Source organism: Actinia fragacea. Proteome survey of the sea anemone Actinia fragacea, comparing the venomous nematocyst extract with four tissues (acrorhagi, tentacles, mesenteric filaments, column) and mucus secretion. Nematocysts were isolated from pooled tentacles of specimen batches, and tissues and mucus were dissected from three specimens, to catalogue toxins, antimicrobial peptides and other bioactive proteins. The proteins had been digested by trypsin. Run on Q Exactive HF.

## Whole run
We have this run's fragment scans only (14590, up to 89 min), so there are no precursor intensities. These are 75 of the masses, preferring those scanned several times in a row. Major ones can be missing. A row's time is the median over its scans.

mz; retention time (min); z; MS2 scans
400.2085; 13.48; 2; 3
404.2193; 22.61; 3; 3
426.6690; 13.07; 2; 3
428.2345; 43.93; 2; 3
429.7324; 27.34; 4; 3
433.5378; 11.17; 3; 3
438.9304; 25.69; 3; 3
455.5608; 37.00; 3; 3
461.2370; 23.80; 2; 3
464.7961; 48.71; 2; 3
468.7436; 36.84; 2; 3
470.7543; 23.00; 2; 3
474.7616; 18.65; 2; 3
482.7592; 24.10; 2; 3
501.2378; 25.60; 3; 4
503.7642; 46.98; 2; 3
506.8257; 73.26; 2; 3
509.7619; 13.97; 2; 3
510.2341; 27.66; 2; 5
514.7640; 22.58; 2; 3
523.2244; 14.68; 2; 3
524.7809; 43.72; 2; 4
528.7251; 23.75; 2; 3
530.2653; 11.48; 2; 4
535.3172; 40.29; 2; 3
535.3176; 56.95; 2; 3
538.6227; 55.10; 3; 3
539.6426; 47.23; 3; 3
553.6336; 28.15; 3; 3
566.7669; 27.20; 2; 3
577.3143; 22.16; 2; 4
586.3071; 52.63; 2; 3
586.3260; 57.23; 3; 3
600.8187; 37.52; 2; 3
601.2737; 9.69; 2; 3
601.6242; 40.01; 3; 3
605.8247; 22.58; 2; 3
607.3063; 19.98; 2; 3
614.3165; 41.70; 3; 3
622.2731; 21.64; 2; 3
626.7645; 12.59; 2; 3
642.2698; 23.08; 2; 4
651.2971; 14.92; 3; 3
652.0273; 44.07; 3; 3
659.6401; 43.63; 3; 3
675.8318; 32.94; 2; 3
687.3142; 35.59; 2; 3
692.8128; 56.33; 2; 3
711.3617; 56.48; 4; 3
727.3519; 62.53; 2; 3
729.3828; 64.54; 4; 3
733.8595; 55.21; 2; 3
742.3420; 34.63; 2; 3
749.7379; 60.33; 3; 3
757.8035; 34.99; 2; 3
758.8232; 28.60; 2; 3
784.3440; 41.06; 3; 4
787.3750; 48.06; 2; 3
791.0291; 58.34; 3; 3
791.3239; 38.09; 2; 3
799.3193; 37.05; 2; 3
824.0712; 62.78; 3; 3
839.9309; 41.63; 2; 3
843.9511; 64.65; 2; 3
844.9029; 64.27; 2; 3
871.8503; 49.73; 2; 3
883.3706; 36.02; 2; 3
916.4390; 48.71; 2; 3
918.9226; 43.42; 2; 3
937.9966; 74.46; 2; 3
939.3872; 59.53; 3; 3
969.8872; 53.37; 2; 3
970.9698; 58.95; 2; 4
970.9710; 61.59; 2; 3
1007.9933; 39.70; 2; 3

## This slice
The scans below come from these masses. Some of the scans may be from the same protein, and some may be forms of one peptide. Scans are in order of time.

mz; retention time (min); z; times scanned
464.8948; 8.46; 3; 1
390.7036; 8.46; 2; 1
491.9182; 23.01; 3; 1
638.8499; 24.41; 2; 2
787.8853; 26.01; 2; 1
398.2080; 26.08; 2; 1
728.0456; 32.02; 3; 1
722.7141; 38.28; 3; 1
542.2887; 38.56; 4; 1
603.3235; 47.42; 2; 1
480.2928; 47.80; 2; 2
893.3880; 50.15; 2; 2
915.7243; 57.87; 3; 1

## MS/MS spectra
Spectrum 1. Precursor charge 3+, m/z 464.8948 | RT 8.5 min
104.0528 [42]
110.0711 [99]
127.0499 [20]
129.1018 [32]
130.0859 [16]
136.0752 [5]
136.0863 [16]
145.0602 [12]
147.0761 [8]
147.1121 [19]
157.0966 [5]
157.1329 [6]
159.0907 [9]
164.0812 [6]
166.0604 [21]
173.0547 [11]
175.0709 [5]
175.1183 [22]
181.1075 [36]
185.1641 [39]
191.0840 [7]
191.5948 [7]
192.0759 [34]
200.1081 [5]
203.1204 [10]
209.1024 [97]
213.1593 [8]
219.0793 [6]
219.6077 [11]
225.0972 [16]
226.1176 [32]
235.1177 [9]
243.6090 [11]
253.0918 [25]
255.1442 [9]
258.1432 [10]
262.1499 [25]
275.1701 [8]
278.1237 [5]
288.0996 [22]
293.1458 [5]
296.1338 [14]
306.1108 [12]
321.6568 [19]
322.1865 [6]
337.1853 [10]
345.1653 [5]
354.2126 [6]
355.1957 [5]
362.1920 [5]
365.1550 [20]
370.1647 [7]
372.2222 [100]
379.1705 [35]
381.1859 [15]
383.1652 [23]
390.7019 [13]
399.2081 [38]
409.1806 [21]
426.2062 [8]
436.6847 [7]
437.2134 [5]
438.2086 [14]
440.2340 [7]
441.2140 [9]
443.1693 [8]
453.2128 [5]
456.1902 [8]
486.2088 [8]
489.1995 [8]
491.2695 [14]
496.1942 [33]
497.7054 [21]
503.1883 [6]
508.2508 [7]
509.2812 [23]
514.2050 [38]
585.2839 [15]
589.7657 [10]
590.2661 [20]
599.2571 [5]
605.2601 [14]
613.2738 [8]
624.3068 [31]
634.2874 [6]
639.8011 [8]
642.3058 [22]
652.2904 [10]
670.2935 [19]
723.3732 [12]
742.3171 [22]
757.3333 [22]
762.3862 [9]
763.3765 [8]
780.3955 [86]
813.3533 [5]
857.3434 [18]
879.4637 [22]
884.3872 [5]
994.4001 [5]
Best hit: AHSSMVGVDHPQK
P(correct): 99%
From: Phosphoglycerate kinase (LOC116299999, A0A6P8IBD6, Actinia tenebrosa)
Fragment ions: immonium M = 104.0528, immonium H = 110.0711, y1-18 = 129.1018, y1-17 = 130.0859, int(SS-28) = 147.0761, y1 = 147.1121, int(VG) = 157.0966, int(SS) = 175.0709, a2 = 181.1075, int(SM-28) = 191.0840, b2 = 209.1024, int(SM) = 219.0793, int(HS) = 225.0972, int(PQ) = 226.1176, int(HP) = 235.1177, int(DH) = 253.0918, y4(2+) = 255.1442, y2-17 = 258.1432, y2 = 275.1701, b3-18 = 278.1237, int(SSM-18) = 288.0996, b3 = 296.1338, int(SSM) = 306.1108, y3-18 = 354.2126, y3-17 = 355.1957, y6(2+) = 362.1920, b4-18 = 365.1550, y3 = 372.2222, b4 = 383.1652, y7(2+) = 390.7019, int(GVDH) = 409.1806, y8(2+) = 440.2340, y12(3+) = 441.2140, int(HSSM) = 443.1693, a5 = 486.2088, y4-18 = 491.2695, b5-18 = 496.1942, y4 = 509.2812, b5 = 514.2050, b6 = 613.2738, y5 = 624.3068, b7-18 = 652.2904, b7 = 670.2935, y6 = 723.3732, y7-18 = 762.3862, y7-17 = 763.3765, y7 = 780.3955, y8 = 879.4637, b9 = 884.3872

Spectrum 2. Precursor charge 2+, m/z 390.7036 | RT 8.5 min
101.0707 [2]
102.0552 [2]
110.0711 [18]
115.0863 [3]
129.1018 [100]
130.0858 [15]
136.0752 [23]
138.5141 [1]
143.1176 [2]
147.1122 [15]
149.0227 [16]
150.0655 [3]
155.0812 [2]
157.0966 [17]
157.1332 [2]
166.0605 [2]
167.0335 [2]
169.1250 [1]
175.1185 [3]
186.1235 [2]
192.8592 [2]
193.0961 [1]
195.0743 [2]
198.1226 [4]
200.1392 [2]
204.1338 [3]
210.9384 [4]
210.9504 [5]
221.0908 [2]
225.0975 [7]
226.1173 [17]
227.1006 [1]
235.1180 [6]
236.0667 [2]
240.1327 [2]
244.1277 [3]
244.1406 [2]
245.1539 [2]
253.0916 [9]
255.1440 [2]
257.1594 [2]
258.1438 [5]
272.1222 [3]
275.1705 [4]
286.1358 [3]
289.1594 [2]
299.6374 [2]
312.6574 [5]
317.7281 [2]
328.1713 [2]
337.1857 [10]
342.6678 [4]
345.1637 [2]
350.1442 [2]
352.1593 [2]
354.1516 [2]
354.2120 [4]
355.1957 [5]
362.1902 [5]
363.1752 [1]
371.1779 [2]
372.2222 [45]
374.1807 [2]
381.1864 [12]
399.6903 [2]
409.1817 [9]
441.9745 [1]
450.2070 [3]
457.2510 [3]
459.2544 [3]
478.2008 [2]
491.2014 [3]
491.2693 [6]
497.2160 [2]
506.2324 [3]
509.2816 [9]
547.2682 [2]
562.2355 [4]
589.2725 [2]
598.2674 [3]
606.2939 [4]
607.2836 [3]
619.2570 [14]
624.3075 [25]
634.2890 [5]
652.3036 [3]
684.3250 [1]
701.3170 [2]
Relative to scan 1, the neutral mass is about 612.27 Da lighter. The peaks in common include that scan's y1, y2, y3, y4, y4(2+), y5 and y6(2+). Moved by the same mass: that scan's b9 to 272.1222 (b3 here).
Best hit: GVDHPQK
P(correct): 99%
From: Phosphoglycerate kinase (LOC116299999, A0A6P8IBD6, Actinia tenebrosa)
Fragment ions: immonium Q = 101.0707, immonium H = 110.0711, a2 = 129.1018, y1-17 = 130.0858, y1 = 147.1122, b2 = 157.0966, int(PQ-28) = 198.1226, int(DH-28) = 225.0975, int(PQ) = 226.1173, int(HP) = 235.1180, a3 = 244.1277, int(DH) = 253.0916, y4(2+) = 255.1440, y2-18 = 257.1594, y2-17 = 258.1438, b3 = 272.1222, y2 = 275.1705, y5(2+) = 312.6574, int(DHP) = 350.1442, int(VDH) = 352.1593, y3-18 = 354.2120, y3-17 = 355.1957, y6(2+) = 362.1902, int(HPQ) = 363.1752, y3 = 372.2222, a4 = 381.1864, b4 = 409.1817, int(DHPQ) = 478.2008, y4-18 = 491.2693, b5 = 506.2324, y4 = 509.2816, y5-18 = 606.2939, y5-17 = 607.2836, y5 = 624.3075, b6 = 634.2890

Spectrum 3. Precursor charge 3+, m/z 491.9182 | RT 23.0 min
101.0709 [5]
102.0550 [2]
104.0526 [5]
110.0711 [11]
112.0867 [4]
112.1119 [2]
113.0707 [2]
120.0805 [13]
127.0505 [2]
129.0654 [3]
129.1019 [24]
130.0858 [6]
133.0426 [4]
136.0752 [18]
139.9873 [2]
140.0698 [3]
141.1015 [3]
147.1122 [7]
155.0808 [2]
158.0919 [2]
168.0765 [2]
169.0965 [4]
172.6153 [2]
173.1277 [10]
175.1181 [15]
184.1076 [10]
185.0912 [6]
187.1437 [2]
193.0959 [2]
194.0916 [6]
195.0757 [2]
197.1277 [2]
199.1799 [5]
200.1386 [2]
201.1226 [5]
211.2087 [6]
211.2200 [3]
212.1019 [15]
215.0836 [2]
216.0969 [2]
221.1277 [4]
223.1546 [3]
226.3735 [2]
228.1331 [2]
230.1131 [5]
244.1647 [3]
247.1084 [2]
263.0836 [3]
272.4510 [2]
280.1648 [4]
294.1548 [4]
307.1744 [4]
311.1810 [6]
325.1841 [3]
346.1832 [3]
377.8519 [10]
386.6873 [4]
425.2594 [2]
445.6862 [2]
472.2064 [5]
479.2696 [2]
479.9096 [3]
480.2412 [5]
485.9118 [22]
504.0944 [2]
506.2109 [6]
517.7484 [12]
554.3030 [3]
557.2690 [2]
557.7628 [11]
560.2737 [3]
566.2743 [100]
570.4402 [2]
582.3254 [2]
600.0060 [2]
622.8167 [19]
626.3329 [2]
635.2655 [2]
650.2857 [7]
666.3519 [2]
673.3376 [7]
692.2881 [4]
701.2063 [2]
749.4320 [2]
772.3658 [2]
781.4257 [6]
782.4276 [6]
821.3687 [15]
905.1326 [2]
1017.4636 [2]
Best hit: QTIPGRPAFC[Carbamidomethyl]GNR
P(correct): 99%
From: Uncharacterized protein LOC116289535 (LOC116289535, A0A6P8H7F2, Actinia tenebrosa)
Fragment ions: a1 = 101.0709, immonium R-17 = 112.0867, immonium F = 120.0805, immonium C(cam) = 133.0426, int(PA-28) = 141.1015, int(PG) = 155.0808, y1-17 = 158.0919, int(PA) = 169.0965, y1 = 175.1181, b2-18 = 212.1019, b2 = 230.1131, int(PGR) = 311.1810, b3-18 = 325.1841, y3 = 346.1832, y10(3+) = 377.8519, int(PGRPA) = 479.2696, b5-17 = 480.2412, precursor-18(3+) = 485.9118, y4 = 506.2109, y9(2+) = 517.7484, y10-17(2+) = 557.7628, y10(2+) = 566.2743, y11(2+) = 622.8167, y12(2+) = 673.3376, y7 = 821.3687, y9-17 = 1017.4636

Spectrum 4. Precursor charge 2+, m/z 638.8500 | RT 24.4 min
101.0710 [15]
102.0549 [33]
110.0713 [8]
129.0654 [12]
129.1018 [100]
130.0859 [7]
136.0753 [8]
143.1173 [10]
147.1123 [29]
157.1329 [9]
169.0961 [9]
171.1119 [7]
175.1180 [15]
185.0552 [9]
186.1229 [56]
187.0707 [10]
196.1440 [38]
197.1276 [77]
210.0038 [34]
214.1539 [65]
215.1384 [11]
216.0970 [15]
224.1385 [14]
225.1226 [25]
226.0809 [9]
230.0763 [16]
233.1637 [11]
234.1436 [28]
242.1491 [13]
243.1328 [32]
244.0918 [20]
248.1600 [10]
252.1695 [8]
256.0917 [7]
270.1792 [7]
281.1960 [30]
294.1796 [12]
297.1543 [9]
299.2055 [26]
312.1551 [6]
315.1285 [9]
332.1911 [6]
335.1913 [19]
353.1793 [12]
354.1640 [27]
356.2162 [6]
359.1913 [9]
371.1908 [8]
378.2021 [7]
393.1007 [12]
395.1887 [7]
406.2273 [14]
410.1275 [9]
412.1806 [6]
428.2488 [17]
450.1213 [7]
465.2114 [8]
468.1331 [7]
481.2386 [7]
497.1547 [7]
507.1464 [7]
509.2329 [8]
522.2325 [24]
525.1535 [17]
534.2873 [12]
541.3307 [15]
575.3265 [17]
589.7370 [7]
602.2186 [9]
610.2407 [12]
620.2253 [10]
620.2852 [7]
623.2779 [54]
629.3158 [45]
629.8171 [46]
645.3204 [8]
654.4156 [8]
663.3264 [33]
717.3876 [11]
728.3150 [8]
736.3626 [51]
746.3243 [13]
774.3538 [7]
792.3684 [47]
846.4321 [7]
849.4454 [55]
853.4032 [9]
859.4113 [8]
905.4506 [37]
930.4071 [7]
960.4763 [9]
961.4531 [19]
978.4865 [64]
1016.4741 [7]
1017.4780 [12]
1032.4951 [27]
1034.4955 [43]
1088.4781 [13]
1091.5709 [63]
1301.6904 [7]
Best hit: GKLELITGC[Carbamidomethyl]SAK
P(correct): 99%
From: Tubulin-folding cofactor B-like (LOC116292712, A0A6P8HHQ1, Actinia tenebrosa)
Fragment ions: immonium E = 102.0549, y1-18 = 129.1018, y1-17 = 130.0859, y1 = 147.1123, b2-17 = 169.0961, b2 = 186.1229, b3-18 = 281.1960, b3 = 299.2055, int(LEL) = 356.2162, b4 = 428.2488, y4 = 465.2114, y9-17(2+) = 481.2386, y5 = 522.2325, b5 = 541.3307, y6 = 623.2779, b6 = 654.4156, y7 = 736.3626, y8 = 849.4454, y9-18 = 960.4763, y9-17 = 961.4531, y9 = 978.4865, y10 = 1091.5709

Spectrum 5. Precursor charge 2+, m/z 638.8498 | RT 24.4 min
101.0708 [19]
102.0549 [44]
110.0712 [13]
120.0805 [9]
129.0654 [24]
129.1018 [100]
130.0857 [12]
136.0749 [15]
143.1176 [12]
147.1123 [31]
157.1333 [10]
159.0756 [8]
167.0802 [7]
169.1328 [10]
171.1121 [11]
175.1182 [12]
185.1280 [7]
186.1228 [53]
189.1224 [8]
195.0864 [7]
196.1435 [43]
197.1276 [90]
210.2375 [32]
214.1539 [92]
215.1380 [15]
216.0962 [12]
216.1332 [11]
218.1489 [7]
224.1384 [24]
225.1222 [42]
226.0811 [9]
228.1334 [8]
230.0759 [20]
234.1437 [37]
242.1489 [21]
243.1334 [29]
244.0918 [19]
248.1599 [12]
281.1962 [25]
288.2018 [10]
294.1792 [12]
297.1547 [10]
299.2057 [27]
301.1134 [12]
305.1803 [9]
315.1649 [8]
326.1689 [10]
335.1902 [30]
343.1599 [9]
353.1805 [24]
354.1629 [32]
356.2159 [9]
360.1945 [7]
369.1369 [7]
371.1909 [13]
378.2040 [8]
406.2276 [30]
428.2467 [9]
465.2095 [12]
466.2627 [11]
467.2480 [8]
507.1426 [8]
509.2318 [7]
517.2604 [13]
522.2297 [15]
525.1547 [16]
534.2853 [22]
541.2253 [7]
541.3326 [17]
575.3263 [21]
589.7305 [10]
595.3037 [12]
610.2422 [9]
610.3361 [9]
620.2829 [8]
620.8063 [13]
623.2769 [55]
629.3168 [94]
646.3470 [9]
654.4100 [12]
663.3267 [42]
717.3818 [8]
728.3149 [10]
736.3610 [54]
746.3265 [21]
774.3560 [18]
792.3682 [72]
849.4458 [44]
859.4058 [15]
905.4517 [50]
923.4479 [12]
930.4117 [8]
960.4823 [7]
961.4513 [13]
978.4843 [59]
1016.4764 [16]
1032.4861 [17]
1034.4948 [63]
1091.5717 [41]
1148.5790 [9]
The same precursor as scan 4 and at about the same time. The peaks in common include scan 4's y1, y4, y5, y6, y7, y8, y9 and y10.
Best hit: GKLELITGC[Carbamidomethyl]SAK
P(correct): 99%
From: Tubulin-folding cofactor B-like (LOC116292712, A0A6P8HHQ1, Actinia tenebrosa)
Fragment ions: immonium E = 102.0549, y1-18 = 129.1018, y1-17 = 130.0857, y1 = 147.1123, b2 = 186.1228, y2 = 218.1489, b3-18 = 281.1962, b3 = 299.2057, y3 = 305.1803, int(LEL) = 356.2159, b4 = 428.2467, y4 = 465.2095, y5 = 522.2297, b5 = 541.3326, y11(2+) = 610.3361, y6 = 623.2769, b6 = 654.4100, y7 = 736.3610, y8 = 849.4458, y9-18 = 960.4823, y9-17 = 961.4513, y9 = 978.4843, y10 = 1091.5717

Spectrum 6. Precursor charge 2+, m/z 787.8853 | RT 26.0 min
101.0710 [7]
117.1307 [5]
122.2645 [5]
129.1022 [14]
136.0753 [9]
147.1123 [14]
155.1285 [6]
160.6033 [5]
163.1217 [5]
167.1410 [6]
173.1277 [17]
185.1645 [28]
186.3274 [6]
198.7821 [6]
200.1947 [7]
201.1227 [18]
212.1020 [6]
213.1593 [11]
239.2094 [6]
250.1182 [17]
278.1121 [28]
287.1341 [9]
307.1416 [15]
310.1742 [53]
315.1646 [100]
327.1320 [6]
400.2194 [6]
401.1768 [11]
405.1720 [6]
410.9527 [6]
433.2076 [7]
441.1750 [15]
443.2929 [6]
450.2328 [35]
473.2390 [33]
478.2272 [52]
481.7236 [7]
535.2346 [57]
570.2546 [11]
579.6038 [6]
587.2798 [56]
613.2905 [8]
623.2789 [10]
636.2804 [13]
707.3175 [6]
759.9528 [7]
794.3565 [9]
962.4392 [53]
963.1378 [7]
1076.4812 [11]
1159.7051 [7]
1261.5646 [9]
Best hit: IVTGQNPASATPMC[Carbamidomethyl]K
P(correct): 99%
From: Glyoxalase 3-like (LOC116288450, A0A6P8HEU5, Actinia tenebrosa)
Fragment ions: immonium Q = 101.0710, y1-18 = 129.1022, y1 = 147.1123, a2 = 185.1645, b2 = 213.1593, int(TGQ) = 287.1341, y2 = 307.1416, int(TGQN) = 401.1768, y9(2+) = 481.7236, y4 = 535.2346, y5 = 636.2804, y6 = 707.3175, y7 = 794.3565, y9 = 962.4392, y10 = 1076.4812, y12 = 1261.5646

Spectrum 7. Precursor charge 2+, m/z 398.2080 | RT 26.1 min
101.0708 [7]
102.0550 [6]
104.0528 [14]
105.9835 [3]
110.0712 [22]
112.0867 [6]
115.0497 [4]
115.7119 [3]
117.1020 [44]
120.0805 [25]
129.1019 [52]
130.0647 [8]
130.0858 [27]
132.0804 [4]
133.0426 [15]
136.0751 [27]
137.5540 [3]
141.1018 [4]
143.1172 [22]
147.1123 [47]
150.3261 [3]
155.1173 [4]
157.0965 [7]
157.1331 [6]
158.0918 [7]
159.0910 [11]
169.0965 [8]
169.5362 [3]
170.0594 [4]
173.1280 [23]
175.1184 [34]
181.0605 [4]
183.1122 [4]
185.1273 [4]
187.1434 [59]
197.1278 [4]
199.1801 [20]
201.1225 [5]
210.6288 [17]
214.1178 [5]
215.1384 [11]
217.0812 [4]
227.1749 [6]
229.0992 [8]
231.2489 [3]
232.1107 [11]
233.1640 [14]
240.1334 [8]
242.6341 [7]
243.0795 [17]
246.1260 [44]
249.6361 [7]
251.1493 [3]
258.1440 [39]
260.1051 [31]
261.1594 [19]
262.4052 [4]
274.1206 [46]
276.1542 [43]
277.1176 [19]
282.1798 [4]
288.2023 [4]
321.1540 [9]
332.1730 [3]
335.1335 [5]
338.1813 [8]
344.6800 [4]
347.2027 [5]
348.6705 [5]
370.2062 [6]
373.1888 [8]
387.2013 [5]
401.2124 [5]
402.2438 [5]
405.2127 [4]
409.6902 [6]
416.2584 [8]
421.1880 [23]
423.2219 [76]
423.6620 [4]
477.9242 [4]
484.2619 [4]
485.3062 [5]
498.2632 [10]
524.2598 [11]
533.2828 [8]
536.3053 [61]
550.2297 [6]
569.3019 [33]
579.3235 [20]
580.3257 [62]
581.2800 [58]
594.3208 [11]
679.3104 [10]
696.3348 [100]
Best hit: no reliable match

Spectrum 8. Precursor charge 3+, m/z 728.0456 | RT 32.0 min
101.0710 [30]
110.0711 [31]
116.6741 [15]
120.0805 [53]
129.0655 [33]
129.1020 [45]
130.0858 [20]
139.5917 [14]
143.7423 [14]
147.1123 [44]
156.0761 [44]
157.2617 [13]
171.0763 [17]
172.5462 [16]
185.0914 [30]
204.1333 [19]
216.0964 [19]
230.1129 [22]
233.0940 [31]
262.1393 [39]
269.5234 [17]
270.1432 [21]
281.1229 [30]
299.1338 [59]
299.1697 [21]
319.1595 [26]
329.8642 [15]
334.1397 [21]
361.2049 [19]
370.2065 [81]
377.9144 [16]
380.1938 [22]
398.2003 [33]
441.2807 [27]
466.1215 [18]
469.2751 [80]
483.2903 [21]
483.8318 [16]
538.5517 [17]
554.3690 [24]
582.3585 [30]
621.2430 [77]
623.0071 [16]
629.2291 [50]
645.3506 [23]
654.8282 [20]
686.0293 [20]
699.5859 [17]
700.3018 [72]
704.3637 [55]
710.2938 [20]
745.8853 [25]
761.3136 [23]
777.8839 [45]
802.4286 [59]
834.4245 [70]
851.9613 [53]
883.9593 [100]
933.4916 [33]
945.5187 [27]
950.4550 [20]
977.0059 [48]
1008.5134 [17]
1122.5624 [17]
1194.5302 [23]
Best hit: GATSVVLM[Oxidation]SHLGRPDGQVVDK
P(correct): 99%
From: Phosphoglycerate kinase (LOC116299999, A0A6P8IBD6, Actinia tenebrosa)
Fragment ions: a2 = 101.0710, immonium H = 110.0711, b2 = 129.0655, y1-18 = 129.1020, y1-17 = 130.0858, y1 = 147.1123, b3 = 230.1129, y2 = 262.1393, b4-18 = 299.1338, y3 = 361.2049, b5-18 = 398.2003, y6 = 645.3506, b13-17(2+) = 654.8282, y13(2+) = 704.3637, y14-64(2+) = 745.8853, y14(2+) = 777.8839, y15-64(2+) = 802.4286, y15(2+) = 834.4245, y16-64(2+) = 851.9613, y16(2+) = 883.9593, y17(2+) = 933.4916, y18(2+) = 977.0059

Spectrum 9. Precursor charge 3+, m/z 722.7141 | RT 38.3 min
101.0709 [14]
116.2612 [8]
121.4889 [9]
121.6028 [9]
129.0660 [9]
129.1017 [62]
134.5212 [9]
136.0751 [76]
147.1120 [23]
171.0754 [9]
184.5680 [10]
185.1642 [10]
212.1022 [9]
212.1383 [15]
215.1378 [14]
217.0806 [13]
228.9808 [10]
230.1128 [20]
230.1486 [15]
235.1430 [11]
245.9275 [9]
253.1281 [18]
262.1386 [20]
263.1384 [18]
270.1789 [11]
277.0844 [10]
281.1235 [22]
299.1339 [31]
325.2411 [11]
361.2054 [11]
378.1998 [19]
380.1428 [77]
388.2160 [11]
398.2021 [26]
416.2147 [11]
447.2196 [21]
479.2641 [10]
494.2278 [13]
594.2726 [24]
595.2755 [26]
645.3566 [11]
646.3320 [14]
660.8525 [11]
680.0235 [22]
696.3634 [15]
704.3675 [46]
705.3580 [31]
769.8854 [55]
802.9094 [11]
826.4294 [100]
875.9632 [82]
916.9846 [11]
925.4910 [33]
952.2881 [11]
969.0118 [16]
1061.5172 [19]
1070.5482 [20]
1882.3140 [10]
Against scan 8, this peptide measures about 15.99 Da lighter. Shared peaks include scan 8's b2, b3, y1, y2, y3, y6 and y13(2+). Shifted by that mass, divided by the ion's charge: that scan's y14(2+) to 769.8854, y15(2+) to 826.4294, y16(2+) to 875.9632, y17(2+) to 925.4910, y18(2+) to 969.0118.
Best hit: GATSVVLMSHLGRPDGQVVDK
P(correct): 99%
From: Phosphoglycerate kinase (LOC116299999, A0A6P8IBD6, Actinia tenebrosa)
Fragment ions: a2 = 101.0709, b2 = 129.0660, y1-18 = 129.1017, y1 = 147.1120, b3-18 = 212.1022, b3 = 230.1128, y2 = 262.1386, b4-18 = 299.1339, y3 = 361.2054, a5 = 388.2160, b5-18 = 398.2021, b5 = 416.2147, y6 = 645.3566, y12(2+) = 660.8525, y19(3+) = 680.0235, y13(2+) = 704.3675, y14(2+) = 769.8854, y15(2+) = 826.4294, y16(2+) = 875.9632, y17-17(2+) = 916.9846, y17(2+) = 925.4910, y18(2+) = 969.0118, y10 = 1070.5482

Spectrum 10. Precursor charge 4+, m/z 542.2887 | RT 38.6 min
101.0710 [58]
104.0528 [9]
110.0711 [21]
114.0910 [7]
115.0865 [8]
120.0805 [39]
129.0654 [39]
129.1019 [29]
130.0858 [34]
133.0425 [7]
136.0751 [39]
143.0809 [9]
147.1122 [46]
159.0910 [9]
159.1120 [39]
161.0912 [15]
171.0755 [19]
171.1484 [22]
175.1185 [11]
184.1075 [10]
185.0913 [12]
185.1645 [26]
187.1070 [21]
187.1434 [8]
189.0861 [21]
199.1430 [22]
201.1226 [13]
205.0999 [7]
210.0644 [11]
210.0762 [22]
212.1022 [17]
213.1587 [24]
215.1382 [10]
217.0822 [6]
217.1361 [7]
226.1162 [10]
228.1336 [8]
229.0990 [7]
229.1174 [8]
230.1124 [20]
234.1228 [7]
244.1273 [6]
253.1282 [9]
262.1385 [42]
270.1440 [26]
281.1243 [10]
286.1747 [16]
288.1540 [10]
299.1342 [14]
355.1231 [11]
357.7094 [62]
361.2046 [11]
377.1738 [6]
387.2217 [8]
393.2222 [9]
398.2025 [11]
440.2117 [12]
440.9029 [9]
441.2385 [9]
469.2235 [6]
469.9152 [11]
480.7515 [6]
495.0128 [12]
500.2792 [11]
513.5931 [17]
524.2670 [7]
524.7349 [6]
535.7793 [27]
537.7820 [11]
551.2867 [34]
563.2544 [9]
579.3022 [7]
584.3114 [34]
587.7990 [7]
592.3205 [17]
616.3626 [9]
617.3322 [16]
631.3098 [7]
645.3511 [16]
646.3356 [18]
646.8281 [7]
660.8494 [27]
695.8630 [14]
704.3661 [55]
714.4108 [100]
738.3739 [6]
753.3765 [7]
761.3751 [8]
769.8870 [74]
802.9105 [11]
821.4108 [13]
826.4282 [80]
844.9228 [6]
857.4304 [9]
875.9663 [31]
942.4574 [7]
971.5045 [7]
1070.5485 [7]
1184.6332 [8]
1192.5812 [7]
Same neutral mass as scan 9, in a different charge state and at about the same time. The peaks in common include that scan's y3, y6, y10, y12(2+), y13(2+), y14(2+), y15(2+) and y16(2+).
Best hit: GATSVVLMSHLGRPDGQVVDK
P(correct): 99%
From: Phosphoglycerate kinase (LOC116299999, A0A6P8IBD6, Actinia tenebrosa)
Fragment ions: a2 = 101.0710, immonium M = 104.0528, immonium H = 110.0711, b2 = 129.0654, y1-18 = 129.1019, y1-17 = 130.0858, y1 = 147.1122, int(SV-28) = 159.1120, int(TS-28) = 161.0912, int(TS-18) = 171.0755, int(VV-28) = 171.1484, int(VL-28) = 185.1645, int(SV) = 187.1070, int(TS) = 189.0861, int(VV) = 199.1430, b3-18 = 212.1022, int(VL) = 213.1587, int(QV) = 228.1336, b3 = 230.1124, y2-18 = 244.1273, y2 = 262.1385, int(TSV-18) = 270.1440, int(SVV) = 286.1747, int(TSV) = 288.1540, b4-18 = 299.1342, y3 = 361.2046, int(TSVV) = 387.2217, b5-18 = 398.2025, y12(3+) = 440.9029, y12(3+) M+1 = 441.2385, int(LMSH) = 469.2235, y13(3+) = 469.9152, y14(3+) = 513.5931, y10(2+) = 535.7793, precursor-18(4+) = 537.7820, y15(3+) = 551.2867, y16(3+) = 584.3114, y11(2+) = 592.3205, y17(3+) = 617.3322, y6 = 645.3511, y12(2+) = 660.8494, y13(2+) = 704.3661, y14-17(2+) = 761.3751, y14(2+) = 769.8870, y15(2+) = 826.4282, b17-18(2+) = 844.9228, y8 = 857.4304, y16(2+) = 875.9663, y10 = 1070.5485

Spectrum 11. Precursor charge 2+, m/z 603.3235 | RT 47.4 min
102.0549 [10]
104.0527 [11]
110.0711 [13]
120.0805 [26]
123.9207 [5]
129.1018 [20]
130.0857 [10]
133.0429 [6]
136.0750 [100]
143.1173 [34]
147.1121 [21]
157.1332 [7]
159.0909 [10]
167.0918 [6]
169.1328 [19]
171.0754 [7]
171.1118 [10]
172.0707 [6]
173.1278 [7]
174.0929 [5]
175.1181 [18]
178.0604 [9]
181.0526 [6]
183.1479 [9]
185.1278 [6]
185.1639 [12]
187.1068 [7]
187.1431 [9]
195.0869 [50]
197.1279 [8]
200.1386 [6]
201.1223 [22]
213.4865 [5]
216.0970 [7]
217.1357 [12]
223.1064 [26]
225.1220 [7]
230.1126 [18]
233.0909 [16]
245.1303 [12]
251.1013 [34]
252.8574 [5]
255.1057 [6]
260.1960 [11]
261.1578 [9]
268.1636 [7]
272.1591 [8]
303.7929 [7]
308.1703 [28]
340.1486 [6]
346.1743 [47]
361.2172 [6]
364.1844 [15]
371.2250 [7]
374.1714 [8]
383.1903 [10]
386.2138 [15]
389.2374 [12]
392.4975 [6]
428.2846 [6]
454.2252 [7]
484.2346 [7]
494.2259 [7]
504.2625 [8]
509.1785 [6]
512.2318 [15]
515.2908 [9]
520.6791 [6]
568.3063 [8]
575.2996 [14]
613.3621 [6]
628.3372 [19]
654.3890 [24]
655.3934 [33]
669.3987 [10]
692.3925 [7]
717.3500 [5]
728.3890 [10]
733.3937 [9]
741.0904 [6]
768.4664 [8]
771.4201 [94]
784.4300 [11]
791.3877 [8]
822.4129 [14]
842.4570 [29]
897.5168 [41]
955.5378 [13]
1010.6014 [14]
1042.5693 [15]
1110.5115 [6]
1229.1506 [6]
Best hit: YSLAPVADELK
P(correct): 99%
From: Phosphoglycerate kinase (LOC116299999, A0A6P8IBD6, Actinia tenebrosa)
Fragment ions: immonium E = 102.0549, y1-18 = 129.1018, y1-17 = 130.0857, immonium Y = 136.0750, y1 = 147.1121, a2 = 223.1064, b2-18 = 233.0909, b2 = 251.1013, y2 = 260.1960, int(APV) = 268.1636, int(SLA) = 272.1591, b3-18 = 346.1743, b3 = 364.1844, y3-18 = 371.2250, int(PVAD) = 383.1903, y7(2+) = 386.2138, y3 = 389.2374, y4 = 504.2625, int(PVADE) = 512.2318, y5 = 575.2996, y7 = 771.4201, y8 = 842.4570, y9 = 955.5378, y10 = 1042.5693

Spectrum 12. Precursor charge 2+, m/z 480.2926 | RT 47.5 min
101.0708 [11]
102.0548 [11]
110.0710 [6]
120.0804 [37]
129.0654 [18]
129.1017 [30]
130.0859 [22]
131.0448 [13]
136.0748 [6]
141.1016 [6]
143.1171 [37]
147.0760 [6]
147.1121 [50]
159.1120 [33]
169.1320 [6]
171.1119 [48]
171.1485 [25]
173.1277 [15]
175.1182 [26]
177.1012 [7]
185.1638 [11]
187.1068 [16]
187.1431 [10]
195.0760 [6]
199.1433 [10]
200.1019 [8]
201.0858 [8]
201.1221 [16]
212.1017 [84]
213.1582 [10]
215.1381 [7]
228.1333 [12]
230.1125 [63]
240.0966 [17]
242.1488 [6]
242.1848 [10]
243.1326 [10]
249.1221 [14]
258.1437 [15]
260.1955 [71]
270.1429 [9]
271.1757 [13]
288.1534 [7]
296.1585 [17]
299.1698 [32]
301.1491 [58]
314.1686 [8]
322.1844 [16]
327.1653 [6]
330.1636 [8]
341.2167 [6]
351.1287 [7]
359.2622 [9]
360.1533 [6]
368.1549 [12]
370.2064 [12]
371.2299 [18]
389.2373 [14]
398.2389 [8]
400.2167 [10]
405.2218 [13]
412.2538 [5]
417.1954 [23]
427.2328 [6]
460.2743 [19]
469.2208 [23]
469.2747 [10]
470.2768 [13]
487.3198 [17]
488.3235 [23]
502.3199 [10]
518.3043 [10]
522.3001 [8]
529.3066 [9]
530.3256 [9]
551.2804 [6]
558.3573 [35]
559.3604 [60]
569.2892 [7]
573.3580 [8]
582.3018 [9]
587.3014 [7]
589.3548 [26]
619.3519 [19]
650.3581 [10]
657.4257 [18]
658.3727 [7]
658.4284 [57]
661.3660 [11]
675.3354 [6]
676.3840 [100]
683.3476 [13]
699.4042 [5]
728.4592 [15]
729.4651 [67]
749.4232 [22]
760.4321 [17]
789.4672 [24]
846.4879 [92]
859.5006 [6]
Best hit: LGISSLELK
P(correct): 99%
From: Phosphoglycerate kinase (LOC116299999, A0A6P8IBD6, Actinia tenebrosa)
Fragment ions: immonium E = 102.0548, y1-18 = 129.1017, y1-17 = 130.0859, a2 = 143.1171, y1 = 147.1121, b2 = 171.1119, y2-18 = 242.1848, int(GIS) = 258.1437, y2 = 260.1955, int(ISS-18) = 270.1429, int(ISS) = 288.1534, int(SLE) = 330.1636, b4 = 371.2299, y3 = 389.2373, int(SSLE) = 417.1954, y4 = 502.3199, y5 = 589.3548, y6-18 = 658.3727, y6 = 676.3840, y7 = 789.4672, y8 = 846.4879

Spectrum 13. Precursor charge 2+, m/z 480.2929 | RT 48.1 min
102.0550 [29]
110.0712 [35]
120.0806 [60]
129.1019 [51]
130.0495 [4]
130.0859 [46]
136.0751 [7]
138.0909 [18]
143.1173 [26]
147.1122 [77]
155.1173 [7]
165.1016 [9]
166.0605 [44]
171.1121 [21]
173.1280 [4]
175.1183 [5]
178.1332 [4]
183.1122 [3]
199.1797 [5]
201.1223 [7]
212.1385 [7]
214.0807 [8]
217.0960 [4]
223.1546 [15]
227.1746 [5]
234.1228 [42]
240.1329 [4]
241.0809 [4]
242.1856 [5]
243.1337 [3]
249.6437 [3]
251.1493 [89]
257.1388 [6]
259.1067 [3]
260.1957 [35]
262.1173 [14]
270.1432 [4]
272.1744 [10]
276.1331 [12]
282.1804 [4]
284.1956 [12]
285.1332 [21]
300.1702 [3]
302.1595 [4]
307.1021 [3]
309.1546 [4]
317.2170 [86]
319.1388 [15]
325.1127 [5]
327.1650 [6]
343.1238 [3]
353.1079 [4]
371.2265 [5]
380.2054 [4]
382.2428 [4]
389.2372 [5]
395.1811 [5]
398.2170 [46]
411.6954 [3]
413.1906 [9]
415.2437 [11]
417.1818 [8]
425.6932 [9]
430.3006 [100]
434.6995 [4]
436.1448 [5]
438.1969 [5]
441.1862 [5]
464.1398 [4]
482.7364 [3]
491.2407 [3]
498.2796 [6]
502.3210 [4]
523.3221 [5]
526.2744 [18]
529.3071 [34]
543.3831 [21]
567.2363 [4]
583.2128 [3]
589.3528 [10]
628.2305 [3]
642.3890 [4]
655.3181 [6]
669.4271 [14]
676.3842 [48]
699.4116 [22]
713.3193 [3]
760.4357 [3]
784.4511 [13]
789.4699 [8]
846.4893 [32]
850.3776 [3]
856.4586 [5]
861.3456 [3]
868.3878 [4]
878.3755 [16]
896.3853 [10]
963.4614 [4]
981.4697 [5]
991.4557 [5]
The same precursor as scan 12. Recurring here: that scan's y1, y2, y3, y4, y5, y6, y7 and y8.
Best hit: LGISSLELK
P(correct): 99%
From: Phosphoglycerate kinase (LOC116299999, A0A6P8IBD6, Actinia tenebrosa)
Fragment ions: immonium E = 102.0550, y1-18 = 129.1019, y1-17 = 130.0859, a2 = 143.1173, y1 = 147.1122, b2 = 171.1121, y2-18 = 242.1856, y2 = 260.1957, b3 = 284.1956, b4 = 371.2265, y3 = 389.2372, y4 = 502.3210, y5 = 589.3528, y6 = 676.3842, y7 = 789.4699, y8 = 846.4893

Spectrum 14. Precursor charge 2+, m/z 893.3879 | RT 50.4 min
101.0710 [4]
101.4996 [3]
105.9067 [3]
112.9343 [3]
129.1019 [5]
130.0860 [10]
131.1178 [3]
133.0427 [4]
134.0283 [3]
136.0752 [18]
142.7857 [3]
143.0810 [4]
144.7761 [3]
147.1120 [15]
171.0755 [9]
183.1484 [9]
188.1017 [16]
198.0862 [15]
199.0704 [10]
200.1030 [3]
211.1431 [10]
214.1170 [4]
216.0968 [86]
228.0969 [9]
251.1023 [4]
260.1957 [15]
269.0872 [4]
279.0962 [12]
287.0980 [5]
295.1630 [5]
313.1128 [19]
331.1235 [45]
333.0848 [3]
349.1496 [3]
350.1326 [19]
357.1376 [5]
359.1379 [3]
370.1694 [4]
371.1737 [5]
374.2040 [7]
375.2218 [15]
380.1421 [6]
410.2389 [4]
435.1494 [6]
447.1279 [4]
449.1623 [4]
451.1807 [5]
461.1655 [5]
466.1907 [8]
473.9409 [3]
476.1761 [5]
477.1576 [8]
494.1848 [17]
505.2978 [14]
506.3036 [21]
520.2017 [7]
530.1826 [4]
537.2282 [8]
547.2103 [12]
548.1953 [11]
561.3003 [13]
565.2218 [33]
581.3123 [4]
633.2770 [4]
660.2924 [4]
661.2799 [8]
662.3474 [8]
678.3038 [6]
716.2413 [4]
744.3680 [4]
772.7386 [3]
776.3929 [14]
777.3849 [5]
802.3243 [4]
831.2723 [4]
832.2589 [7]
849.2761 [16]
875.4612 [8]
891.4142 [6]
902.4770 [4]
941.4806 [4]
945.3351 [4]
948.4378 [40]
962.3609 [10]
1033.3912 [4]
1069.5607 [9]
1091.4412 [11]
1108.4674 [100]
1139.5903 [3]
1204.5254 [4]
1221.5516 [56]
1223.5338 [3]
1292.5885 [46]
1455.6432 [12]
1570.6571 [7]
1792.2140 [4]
Best hit: SQDYGSALSENKDEDK
P(correct): 50%
From: LOW QUALITY PROTEIN: probable serine/threonine-protein kinase irlF (LOC116304438, A0A6P8IV43, Actinia tenebrosa), if the peptide is right
Fragment ions: immonium Q = 101.0710, y1-18 = 129.1019, y1-17 = 130.0860, immonium Y = 136.0752, y1 = 147.1120, a2 = 188.1017, b2-18 = 198.0862, b2-17 = 199.0704, b2 = 216.0968, b3-18 = 313.1128, b3 = 331.1235, a4 = 466.1907, b4-18 = 476.1761, b4-17 = 477.1576, b4 = 494.1848, y12 = 1292.5885, y13 = 1455.6432

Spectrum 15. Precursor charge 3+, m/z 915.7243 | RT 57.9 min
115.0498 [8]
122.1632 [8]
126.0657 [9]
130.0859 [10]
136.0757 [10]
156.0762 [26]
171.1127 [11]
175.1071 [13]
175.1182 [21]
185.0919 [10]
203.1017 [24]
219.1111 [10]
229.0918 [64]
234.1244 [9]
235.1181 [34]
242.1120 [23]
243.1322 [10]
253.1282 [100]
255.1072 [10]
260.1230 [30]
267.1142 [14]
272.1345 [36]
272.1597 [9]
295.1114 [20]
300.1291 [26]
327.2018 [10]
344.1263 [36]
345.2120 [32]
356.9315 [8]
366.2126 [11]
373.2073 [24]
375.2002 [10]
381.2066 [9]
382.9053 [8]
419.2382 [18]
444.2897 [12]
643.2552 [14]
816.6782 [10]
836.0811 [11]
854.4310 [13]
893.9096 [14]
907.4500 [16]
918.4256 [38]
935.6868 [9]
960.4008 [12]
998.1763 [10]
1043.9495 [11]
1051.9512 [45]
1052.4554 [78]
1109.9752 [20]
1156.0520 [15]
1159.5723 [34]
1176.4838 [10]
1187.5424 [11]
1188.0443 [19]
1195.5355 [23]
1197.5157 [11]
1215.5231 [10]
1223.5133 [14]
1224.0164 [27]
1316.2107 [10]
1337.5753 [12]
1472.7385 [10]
Best hit: GGNAPMDPSSFEAFEQDEEC[Carbamidomethyl]KPFR
P(correct): 90%
From: Glyoxalase 3-like (LOC116288450, A0A6P8HEU5, Actinia tenebrosa)
Fragment ions: b2 = 115.0498, y1 = 175.1182, b3 = 229.0918, a4 = 272.1345, b4 = 300.1291, y3 = 419.2382, y17(2+) = 1051.9512, y17(2+) M+1 = 1052.4554, y20(2+) = 1223.5133, y20(2+) M+1 = 1224.0164, y10 = 1337.5753

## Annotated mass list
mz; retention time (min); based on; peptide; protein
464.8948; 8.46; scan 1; AHSSMVGVDHPQK; Phosphoglycerate kinase (A0A6P8IBD6)
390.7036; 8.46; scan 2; GVDHPQK; Phosphoglycerate kinase (A0A6P8IBD6)
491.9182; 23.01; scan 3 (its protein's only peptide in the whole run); QTIPGRPAFC[Carbamidomethyl]GNR; Uncharacterized protein LOC116289535 (A0A6P8H7F2) (rests on one peptide)
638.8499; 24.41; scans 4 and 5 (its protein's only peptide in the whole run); GKLELITGC[Carbamidomethyl]SAK; Tubulin-folding cofactor B-like (A0A6P8HHQ1) (rests on one peptide)
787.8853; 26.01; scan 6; IVTGQNPASATPMC[Carbamidomethyl]K; Glyoxalase 3-like (A0A6P8HEU5)
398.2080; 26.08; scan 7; unlabelled; -
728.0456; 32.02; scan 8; GATSVVLM[Oxidation]SHLGRPDGQVVDK; Phosphoglycerate kinase (A0A6P8IBD6)
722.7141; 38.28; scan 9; GATSVVLMSHLGRPDGQVVDK; Phosphoglycerate kinase (A0A6P8IBD6)
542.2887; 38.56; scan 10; GATSVVLMSHLGRPDGQVVDK; Phosphoglycerate kinase (A0A6P8IBD6)
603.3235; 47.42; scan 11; YSLAPVADELK; Phosphoglycerate kinase (A0A6P8IBD6)
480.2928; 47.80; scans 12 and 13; LGISSLELK; Phosphoglycerate kinase (A0A6P8IBD6)
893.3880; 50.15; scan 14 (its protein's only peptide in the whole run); SQDYGSALSENKDEDK (uncertain); LOW QUALITY PROTEIN: probable serine/threonine-protein kinase irlF (A0A6P8IV43), if the peptide is right (rests on one peptide)
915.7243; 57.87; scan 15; GGNAPMDPSSFEAFEQDEEC[Carbamidomethyl]KPFR; Glyoxalase 3-like (A0A6P8HEU5)

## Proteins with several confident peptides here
- Scans 1, 2, 8, 9, 10, 11, 12 and 13: 5 peptides of Phosphoglycerate kinase (LOC116299999, A0A6P8IBD6, Actinia tenebrosa). These scans cover residues 6-14, 53-84 and 170-182 of its 418 residues.
- Scans 6 and 15: 2 peptides of Glyoxalase 3-like (LOC116288450, A0A6P8HEU5, Actinia tenebrosa). These scans cover residues 49-72 and 208-222 of its 230 residues.